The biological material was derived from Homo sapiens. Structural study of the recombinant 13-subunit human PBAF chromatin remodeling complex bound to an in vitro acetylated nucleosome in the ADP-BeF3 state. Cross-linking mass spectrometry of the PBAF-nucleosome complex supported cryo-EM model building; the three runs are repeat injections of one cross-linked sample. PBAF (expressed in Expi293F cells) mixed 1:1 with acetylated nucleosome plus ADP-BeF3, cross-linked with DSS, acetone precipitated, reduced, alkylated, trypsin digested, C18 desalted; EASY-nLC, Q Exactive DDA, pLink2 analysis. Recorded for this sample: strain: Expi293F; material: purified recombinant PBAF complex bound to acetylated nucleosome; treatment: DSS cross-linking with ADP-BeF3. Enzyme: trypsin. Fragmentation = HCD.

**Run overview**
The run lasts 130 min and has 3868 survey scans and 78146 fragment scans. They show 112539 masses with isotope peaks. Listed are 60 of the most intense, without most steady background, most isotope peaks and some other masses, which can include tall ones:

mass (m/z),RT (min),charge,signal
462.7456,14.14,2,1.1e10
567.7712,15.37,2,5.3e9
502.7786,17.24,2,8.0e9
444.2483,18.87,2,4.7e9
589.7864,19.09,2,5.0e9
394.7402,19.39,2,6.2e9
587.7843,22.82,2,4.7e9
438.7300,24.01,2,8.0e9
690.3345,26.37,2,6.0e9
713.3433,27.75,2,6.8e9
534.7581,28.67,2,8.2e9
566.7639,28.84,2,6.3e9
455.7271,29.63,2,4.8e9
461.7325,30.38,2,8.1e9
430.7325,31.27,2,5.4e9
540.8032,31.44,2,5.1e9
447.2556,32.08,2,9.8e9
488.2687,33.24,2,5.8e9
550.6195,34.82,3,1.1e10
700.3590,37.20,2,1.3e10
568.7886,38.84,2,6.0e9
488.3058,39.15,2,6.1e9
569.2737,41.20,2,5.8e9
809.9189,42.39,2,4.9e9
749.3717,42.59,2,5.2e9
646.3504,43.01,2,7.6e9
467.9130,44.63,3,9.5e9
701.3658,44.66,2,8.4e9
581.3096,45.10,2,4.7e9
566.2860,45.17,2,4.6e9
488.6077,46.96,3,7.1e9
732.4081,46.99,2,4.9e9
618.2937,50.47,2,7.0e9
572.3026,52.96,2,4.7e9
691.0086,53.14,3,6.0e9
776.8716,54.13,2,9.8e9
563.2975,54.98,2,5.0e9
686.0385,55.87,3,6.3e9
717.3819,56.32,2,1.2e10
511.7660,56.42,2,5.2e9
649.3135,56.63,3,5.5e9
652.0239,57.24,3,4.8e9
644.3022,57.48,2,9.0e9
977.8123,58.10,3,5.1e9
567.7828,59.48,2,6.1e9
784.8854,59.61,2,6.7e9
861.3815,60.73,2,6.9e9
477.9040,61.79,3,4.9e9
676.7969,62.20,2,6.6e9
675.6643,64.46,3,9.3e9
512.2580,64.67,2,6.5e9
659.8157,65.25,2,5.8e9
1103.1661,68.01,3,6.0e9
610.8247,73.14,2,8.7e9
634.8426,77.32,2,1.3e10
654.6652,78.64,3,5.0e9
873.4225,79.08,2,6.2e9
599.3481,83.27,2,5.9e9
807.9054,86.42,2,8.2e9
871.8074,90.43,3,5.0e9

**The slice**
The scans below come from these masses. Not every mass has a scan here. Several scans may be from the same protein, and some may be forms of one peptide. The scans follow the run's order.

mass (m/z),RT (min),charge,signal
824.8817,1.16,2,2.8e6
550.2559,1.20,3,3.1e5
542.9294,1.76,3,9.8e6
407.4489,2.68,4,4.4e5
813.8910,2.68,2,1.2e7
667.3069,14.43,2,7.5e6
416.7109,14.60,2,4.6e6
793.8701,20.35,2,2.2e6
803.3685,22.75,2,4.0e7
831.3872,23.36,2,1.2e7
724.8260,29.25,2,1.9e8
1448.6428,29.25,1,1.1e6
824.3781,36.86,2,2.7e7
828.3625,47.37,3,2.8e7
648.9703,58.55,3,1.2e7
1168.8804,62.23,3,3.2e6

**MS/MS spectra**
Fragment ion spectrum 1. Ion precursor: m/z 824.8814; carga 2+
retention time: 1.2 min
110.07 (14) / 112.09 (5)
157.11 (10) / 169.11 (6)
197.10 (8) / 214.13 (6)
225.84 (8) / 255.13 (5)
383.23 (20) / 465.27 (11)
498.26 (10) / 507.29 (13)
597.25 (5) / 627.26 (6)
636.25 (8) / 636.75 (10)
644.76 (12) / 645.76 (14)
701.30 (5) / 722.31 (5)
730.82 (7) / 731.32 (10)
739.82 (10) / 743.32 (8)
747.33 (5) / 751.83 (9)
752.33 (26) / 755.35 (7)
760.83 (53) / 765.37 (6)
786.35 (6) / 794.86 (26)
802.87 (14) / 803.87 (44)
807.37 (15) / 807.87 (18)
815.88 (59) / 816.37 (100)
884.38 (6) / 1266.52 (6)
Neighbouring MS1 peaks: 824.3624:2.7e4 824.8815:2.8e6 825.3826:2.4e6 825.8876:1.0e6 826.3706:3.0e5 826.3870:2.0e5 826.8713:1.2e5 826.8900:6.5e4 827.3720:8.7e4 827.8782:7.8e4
Interpreted peaks: immonium H (110.07), immonium R-17 (112.09), b2-17 (197.10), b2 (214.13), y4 (498.26), b4 (507.29), b10-17^2 (636.25), b10-17^2 isotope (636.75), b10^2 (644.76), b11^2 (701.30), b12-17^2 (743.32), b12^2 (751.83), y6 (755.35), b6 (765.37), prec-18^2 (815.88), prec-17^2 (816.37), y7 (884.38)
Proposed peptides: {"RGHREEEQEDLTK with a sodium ion in place of a proton (+21.982 Da) (unlocalised)": "90%"}
Source protein: SWI/SNF complex subunit SMARCC2 (SMARCC2, Q8TAQ2)

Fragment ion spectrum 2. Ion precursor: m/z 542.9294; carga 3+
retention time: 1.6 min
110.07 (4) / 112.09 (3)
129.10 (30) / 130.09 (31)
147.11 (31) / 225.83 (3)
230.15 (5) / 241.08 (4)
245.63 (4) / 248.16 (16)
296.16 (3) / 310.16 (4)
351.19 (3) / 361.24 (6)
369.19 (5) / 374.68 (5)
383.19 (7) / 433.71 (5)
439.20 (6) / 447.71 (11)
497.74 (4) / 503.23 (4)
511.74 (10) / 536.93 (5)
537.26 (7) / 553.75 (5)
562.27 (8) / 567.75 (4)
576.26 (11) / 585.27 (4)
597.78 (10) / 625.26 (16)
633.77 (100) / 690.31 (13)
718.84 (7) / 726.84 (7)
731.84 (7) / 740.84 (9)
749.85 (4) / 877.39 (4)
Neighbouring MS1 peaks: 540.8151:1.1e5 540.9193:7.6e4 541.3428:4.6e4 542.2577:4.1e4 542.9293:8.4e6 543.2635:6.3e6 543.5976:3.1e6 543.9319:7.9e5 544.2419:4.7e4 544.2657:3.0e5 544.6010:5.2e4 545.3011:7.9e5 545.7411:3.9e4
Compared with scan 1, this peptide measures about 21.98 Da lighter. Shifted by that mass, divided by the ion's charge: scan 1's b10^2 to 633.77, b11^2 to 690.31, b12^2 to 740.84.
Interpreted peaks: immonium H (110.07), immonium R-17 (112.09), y1-18 (129.10), y1-17 (130.09), y1 (147.11), y2-18 (230.15), b4-17^2 (245.63), y2 (248.16), b5-17^2 (310.16), b3 (351.19), y3 (361.24), b6-17^2 (374.68), b6^2 (383.19), b7-17^2 (439.20), b7^2 (447.71), b8-17^2 (503.23), b8^2 (511.74), prec-18^3 (536.93), prec-17^3 (537.26), b9-17^2 (567.75), b9^2 (576.26), b10-17^2 (625.26), b10^2 (633.77), b11^2 (690.31), y12-18^2 (726.84), b12-18^2 (731.84), b12^2 (740.84), b7-17 (877.39)
Proposed peptides: {"RGHREEEQEDLTK": "99%"}
Source protein: SWI/SNF complex subunit SMARCC2 (SMARCC2, Q8TAQ2)

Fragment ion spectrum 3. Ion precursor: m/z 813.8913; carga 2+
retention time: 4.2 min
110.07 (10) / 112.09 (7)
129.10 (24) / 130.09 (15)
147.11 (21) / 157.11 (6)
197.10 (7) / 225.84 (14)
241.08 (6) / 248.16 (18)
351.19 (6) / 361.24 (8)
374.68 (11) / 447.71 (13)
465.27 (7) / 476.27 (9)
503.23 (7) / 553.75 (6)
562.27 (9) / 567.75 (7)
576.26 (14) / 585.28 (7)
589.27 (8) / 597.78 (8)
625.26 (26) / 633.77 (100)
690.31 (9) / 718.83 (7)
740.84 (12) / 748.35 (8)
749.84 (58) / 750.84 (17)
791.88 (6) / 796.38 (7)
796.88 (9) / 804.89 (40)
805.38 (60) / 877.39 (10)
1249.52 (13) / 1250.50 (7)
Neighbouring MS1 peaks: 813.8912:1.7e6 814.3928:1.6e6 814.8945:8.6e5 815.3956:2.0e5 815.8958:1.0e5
The same neutral mass as scan 2, in a different charge state, but 3 min later. The peaks in common include that scan's b7^2, b9^2, b10^2, b11^2, b12^2, y1, y2 and y3.
Interpreted peaks: immonium H (110.07), immonium R-17 (112.09), y1-18 (129.10), y1-17 (130.09), y1 (147.11), b2-17 (197.10), y2 (248.16), b3 (351.19), y3 (361.24), b6-17^2 (374.68), b7^2 (447.71), y4 (476.27), b8-17^2 (503.23), b9-17^2 (567.75), b9^2 (576.26), b10-17^2 (625.26), b10^2 (633.77), b11^2 (690.31), b12^2 (740.84), b6-17 (748.35), prec-18^2 (804.89), prec-17^2 (805.38), b7-17 (877.39), b10-17 (1249.52)
Proposed peptides: {"RGHREEEQEDLTK": "99%"}
Source protein: SWI/SNF complex subunit SMARCC2 (SMARCC2, Q8TAQ2)

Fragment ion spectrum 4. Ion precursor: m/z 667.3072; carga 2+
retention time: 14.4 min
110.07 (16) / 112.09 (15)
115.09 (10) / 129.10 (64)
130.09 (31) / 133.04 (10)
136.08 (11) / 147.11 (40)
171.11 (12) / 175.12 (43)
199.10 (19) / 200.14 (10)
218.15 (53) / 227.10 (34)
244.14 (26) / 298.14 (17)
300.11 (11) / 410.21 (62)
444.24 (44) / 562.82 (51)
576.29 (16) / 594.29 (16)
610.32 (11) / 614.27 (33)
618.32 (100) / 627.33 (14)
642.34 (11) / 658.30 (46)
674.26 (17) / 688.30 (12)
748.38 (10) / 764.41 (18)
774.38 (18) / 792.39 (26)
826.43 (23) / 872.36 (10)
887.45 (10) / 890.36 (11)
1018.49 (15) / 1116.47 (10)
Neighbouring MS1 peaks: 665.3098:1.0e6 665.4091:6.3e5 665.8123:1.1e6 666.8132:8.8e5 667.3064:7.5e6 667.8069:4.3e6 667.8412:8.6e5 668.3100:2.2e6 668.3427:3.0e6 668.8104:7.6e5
Interpreted peaks: immonium R-17 (112.09), y1-18 (129.10), y1-17 (130.09), y1 (147.11), y2-18 (200.14), y2 (218.15), int PE (227.10), b2 (244.14), int PEA (298.14), b4-98 (410.21), y4 (444.24), b6-98 (594.29), prec-98^2 (618.32), y6 (642.34), prec-18^2 (658.30), b6-18 (674.26), b8-98 (792.39), y8 (826.43), b8-18 (872.36), b10-98 (1018.49), b10 (1116.47)
Proposed peptides: {"RSPS[Phospho]PSPTPEAK": "95%"}
Source protein: SWI/SNF complex subunit SMARCC2 (SMARCC2, Q8TAQ2)

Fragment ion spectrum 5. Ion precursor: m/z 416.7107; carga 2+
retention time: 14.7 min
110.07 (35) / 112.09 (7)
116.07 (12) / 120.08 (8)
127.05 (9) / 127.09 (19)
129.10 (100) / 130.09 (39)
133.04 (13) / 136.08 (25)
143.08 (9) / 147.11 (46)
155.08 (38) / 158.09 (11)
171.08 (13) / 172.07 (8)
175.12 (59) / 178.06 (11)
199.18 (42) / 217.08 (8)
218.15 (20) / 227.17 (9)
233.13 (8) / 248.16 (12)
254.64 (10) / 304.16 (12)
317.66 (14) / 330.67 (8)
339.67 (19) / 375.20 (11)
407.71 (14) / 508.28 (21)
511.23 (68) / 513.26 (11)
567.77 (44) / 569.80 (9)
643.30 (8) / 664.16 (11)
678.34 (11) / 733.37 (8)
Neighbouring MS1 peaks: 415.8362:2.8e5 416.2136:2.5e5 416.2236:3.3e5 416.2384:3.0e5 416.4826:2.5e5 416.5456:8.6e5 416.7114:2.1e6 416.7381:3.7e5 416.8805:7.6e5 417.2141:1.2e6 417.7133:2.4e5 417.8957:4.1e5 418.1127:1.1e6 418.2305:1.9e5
Interpreted peaks: a2 (127.09), y1-18 (129.10), y1-17 (130.09), immonium Y (136.08), y1 (147.11), b2 (155.08), y2 (248.16), y4^2 (254.64), y6-18^2 (330.67), y6^2 (339.67), prec-18^2 (407.71), y4 (508.28), y6 (678.34)
Proposed peptides: {"GPST[Dehydrated]PYTK": "50%", "GPS[Dehydrated]TPYTK": "40%"}
The doubt is over which residue is modified.
Source protein: SWI/SNF complex subunit SMARCC2 (SMARCC2, Q8TAQ2)

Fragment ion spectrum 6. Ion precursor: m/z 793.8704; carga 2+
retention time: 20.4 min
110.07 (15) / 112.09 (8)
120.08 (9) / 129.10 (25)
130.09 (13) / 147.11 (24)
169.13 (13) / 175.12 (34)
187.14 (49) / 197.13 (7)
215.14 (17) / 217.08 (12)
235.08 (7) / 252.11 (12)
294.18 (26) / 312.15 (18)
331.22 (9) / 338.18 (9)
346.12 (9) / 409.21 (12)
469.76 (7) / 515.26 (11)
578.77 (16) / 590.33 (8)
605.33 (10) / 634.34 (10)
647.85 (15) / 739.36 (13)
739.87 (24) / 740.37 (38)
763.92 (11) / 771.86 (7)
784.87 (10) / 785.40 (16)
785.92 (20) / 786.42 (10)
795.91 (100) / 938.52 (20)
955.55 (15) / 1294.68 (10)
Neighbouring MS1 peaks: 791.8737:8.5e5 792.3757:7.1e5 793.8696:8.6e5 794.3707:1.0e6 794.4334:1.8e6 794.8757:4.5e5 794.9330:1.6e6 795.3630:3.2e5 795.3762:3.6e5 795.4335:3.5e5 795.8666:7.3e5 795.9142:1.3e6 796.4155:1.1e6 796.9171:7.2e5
Interpreted peaks: immonium R-17 (112.09), y1 (175.12), a2 (187.14), b2-18 (197.13), b2 (215.14), y2 (331.22), int TDE (346.12), y4 (515.26), y10^2 (578.77), prec-18^2 (784.87)
Proposed peptides: {"TLTDEVNSPDSD[Dehydrated]RR": "20%", "TLTDEVNSPDS[Dehydrated]DRR": "15%", "none of these": "65%"}
The doubt is over which residue is modified.
Source protein: SWI/SNF complex subunit SMARCC2 (SMARCC2, Q8TAQ2), if the peptide is right

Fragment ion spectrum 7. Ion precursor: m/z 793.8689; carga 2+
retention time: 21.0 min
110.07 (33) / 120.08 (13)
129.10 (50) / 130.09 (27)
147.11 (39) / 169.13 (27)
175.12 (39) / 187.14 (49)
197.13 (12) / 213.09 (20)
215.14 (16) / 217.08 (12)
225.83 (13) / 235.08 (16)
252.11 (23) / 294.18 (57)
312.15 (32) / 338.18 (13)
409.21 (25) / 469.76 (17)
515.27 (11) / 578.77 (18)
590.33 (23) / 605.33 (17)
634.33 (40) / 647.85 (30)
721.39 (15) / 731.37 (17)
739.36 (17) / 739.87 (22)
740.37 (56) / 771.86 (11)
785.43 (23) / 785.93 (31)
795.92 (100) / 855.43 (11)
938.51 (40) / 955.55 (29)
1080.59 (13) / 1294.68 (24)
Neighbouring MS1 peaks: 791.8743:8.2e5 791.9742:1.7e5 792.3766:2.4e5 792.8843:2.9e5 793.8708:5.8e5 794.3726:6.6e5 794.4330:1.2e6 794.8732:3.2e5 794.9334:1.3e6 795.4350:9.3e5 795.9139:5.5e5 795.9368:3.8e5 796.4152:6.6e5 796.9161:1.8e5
Interpreted peaks: y1 (175.12), a2 (187.14), b2-18 (197.13), b2 (215.14), y4 (515.27), y10^2 (578.77)
Proposed peptides: {"TLTDEVNSPDSD[Dehydrated]RR": "15%", "TLTDEVNSPDS[Dehydrated]DRR": "10%", "TLTDEVNSPD[Dehydrated]SDRR": "5%", "none of these": "70%"}
The doubt is over which residue is modified.
Source protein: SWI/SNF complex subunit SMARCC2 (SMARCC2, Q8TAQ2), if the peptide is right

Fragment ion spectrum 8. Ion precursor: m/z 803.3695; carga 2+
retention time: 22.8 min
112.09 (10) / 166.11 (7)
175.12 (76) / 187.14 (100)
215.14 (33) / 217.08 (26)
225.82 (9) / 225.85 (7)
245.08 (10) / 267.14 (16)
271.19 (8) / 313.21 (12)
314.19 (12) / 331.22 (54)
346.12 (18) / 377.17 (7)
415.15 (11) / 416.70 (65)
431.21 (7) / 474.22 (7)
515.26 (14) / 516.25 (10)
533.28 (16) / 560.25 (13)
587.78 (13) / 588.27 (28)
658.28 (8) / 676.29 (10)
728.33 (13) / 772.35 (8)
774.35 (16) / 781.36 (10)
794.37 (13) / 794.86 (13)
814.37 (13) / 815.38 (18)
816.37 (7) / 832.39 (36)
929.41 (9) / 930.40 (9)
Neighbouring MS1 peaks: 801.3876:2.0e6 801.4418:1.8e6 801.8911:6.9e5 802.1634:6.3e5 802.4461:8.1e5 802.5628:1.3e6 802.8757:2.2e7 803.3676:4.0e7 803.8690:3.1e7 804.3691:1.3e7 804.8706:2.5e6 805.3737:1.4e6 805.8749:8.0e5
Interpreted peaks: immonium R-17 (112.09), y1 (175.12), a2 (187.14), b2 (215.14), int TD (217.08), int DE (245.08), y2-18 (313.21), y2-17 (314.19), y2 (331.22), int TDE (346.12), int N[Deamidated]SPD (415.15), y7^2 (416.70), b4 (431.21), y8^2 (474.22), y4-18 (515.26), y4-17 (516.25), y4 (533.28), b5 (560.25), y10^2 (588.27), y6-17 (728.33), b7 (774.35), prec-18^2 (794.37), prec-17^2 (794.86), y7-18 (814.37), y7 (832.39), y8-18 (929.41), y8-17 (930.40)
Proposed peptides: {"TLTDEVN[Deamidated]SPDSDRR": "99%"}
Source protein: SWI/SNF complex subunit SMARCC2 (SMARCC2, Q8TAQ2)

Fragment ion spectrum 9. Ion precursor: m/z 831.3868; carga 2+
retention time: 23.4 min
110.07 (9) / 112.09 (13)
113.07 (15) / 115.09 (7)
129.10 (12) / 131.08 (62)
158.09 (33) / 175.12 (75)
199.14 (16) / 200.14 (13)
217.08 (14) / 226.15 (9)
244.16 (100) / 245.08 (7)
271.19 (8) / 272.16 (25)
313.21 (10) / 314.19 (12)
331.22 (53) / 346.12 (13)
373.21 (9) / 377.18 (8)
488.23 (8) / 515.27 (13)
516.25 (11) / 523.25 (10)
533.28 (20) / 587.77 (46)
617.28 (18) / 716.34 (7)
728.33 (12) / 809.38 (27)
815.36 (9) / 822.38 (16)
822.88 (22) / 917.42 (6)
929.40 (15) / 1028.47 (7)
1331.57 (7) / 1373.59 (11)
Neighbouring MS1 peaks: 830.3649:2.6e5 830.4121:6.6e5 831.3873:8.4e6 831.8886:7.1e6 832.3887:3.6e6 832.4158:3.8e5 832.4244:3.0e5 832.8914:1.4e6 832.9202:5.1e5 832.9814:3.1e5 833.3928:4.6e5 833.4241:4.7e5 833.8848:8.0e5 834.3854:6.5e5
Compared with scan 8, the neutral mass is about 56.03 Da heavier. The peaks in common include that scan's y1, y2 and y4.
Interpreted peaks: immonium R-17 (112.09), a1 (131.08), y1-17 (158.09), y1 (175.12), int TD (217.08), a2 (244.16), int DE (245.08), b2 (272.16), y2-18 (313.21), y2-17 (314.19), y2 (331.22), int TDE (346.12), b3 (373.21), b4 (488.23), y4-18 (515.27), y4-17 (516.25), y9^2 (523.25), y4 (533.28), y10^2 (587.77), b5 (617.28), b6 (716.34), y6-17 (728.33), y7-17 (815.36), prec-18^2 (822.38), prec-17^2 (822.88), b8 (917.42), y8-17 (929.40), y9-17 (1028.47), b12 (1331.57), y12-17 (1373.59)
Proposed peptides: {"[Carbamidomethyl]-TLTDEVNSPDSDRR": "70%", "none of these": "30%"}
Source protein: SWI/SNF complex subunit SMARCC2 (SMARCC2, Q8TAQ2), if the peptide is right

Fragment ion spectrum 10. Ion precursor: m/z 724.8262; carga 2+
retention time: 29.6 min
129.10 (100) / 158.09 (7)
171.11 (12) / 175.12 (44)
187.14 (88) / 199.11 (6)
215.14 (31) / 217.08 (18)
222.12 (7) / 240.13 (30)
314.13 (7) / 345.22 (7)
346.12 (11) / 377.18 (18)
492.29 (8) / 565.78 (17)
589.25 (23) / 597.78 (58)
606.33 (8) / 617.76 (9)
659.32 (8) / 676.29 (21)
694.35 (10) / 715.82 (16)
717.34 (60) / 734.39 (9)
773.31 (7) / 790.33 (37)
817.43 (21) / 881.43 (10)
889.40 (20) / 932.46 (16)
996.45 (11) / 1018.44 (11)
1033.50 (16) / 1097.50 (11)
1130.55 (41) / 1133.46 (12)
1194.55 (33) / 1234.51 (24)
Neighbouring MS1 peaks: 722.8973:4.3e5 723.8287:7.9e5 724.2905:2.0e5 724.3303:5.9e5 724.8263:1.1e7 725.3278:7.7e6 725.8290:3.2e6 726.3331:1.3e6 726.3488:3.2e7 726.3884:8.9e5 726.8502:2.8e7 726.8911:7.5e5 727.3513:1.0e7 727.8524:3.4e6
Interpreted peaks: y1-17 (158.09), y1 (175.12), a2 (187.14), b2 (215.14), int TD (217.08), int TDE (346.12), y3 (377.18), y5 (589.25), y11^2 (617.76), b6 (659.32), y6 (676.29), prec-18^2 (715.82), y7-17 (773.31), y7 (790.33), y8 (889.40), y9 (1018.44), y10 (1133.46), y11 (1234.51)
Proposed peptides: {"TLTDEVNSPDSDR": "99%"}
Source protein: SWI/SNF complex subunit SMARCC2 (SMARCC2, Q8TAQ2)

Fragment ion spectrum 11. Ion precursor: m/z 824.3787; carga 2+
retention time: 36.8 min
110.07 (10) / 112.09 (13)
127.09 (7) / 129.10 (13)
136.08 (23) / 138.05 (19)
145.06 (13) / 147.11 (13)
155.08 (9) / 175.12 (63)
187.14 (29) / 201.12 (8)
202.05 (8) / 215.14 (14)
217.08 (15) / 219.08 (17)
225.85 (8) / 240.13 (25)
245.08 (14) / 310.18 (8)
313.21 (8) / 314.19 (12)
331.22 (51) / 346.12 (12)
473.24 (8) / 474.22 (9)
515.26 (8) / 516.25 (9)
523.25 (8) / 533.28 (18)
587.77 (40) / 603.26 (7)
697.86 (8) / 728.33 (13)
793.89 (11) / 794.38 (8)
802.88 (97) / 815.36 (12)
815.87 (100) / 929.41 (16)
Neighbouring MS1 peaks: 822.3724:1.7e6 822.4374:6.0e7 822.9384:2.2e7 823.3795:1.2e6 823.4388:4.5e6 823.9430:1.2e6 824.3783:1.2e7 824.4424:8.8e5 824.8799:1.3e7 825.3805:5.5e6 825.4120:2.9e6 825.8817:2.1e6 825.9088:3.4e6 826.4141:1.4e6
Interpreted peaks: immonium R-17 (112.09), b1 (145.06), y1 (175.12), int LT-28 (187.14), int LT (215.14), int TD (217.08), b2-18 (240.13), int DE (245.08), y2-18 (313.21), y2-17 (314.19), y2 (331.22), int TDE (346.12), y4-18 (515.26), y4-17 (516.25), y9^2 (523.25), y4 (533.28), y10^2 (587.77), b5 (603.26), y6-17 (728.33), prec-17^2 (815.87), y8-17 (929.41)
Proposed peptides: {"[Carbamyl]-TLTDEVNSPDSDRR": "40%", "none of these": "60%"}
Source protein: SWI/SNF complex subunit SMARCC2 (SMARCC2, Q8TAQ2), if the peptide is right

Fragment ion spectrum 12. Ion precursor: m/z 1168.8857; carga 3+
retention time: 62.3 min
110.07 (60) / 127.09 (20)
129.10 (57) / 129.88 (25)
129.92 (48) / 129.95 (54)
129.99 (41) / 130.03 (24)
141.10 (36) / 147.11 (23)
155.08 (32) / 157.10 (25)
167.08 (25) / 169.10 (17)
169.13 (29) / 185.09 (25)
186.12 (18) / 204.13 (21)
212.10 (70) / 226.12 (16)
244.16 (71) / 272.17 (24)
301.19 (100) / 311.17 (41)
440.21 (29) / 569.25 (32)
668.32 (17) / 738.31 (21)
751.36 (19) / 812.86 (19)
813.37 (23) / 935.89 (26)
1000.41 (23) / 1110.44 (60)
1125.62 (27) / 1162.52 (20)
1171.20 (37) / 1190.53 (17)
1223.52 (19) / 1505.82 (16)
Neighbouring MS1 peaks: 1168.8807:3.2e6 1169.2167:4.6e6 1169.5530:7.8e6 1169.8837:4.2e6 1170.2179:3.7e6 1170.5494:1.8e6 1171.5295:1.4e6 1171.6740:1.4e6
Interpreted peaks: immonium H (110.07), y1-18 (129.10), y1 (147.11), y2 (244.16), int VPN (311.17), int PNVE (440.21), int PNVEE (569.25), int PNVEEV (668.32), b6 (738.31), b13^2 (812.86), b13^2 isotope (813.37), b15^2 (935.89), b16^2 (1000.41), b9 (1110.44), y10 (1125.62), b20^2 (1190.53), b10 (1223.52), y14 (1505.82)
Proposed peptides: {"GHREEEQEDLTK[Carbamidomethyl]DMDEPSPVPNVEEVTLPK": "30%", "GHREEEQEDLTKD[Carbamidomethyl]MDEPSPVPNVEEVTLPK": "5%", "none of these": "65%"}
The doubt is over which residue is modified.
Source protein: SWI/SNF complex subunit SMARCC2 (SMARCC2, Q8TAQ2), if the peptide is right

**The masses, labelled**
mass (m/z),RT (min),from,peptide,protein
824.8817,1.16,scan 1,RGHREEEQEDLTK with a sodium ion in place of a proton (+21.982 Da) (unlocalised),SMARCC2
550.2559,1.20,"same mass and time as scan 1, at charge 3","RGHREEEQEDLTK plus a sodium ion in place of a proton (+21.982 Da), site not determined",SMARCC2
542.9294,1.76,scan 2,RGHREEEQEDLTK,SMARCC2
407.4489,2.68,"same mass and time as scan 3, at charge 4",RGHREEEQEDLTK,SMARCC2
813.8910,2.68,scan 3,RGHREEEQEDLTK,SMARCC2
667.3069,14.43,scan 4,RSPS[Phospho]PSPTPEAK,SMARCC2
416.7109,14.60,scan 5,GPST[Dehydrated]PYTK (site uncertain),SMARCC2
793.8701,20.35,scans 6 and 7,TLTDEVNSPDSD[Dehydrated]RR (only a guess),"SMARCC2, if the peptide is right"
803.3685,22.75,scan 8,TLTDEVN[Deamidated]SPDSDRR,SMARCC2
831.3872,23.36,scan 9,[Carbamidomethyl]-TLTDEVNSPDSDRR (uncertain),"SMARCC2, if the peptide is right"
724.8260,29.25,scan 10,TLTDEVNSPDSDR,SMARCC2
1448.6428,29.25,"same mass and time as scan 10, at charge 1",TLTDEVNSPDSDR,SMARCC2
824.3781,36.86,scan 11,[Carbamyl]-TLTDEVNSPDSDRR (only a guess),"SMARCC2, if the peptide is right"
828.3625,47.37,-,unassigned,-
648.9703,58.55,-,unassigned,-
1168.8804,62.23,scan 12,GHREEEQEDLTK[Carbamidomethyl]DMDEPSPVPNVEEVTLPK (only a guess),"SMARCC2, if the peptide is right"

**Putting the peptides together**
- Scans 1, 2, 3, 4, 5, 8 and 10: 5 peptides of SWI/SNF complex subunit SMARCC2 (SMARCC2, Q8TAQ2). These scans cover residues 276-289, 301-312, 319-326 and 329-341 of its 1214 residues. Scans 6, 7, 9, 11 and 12 may belong here too.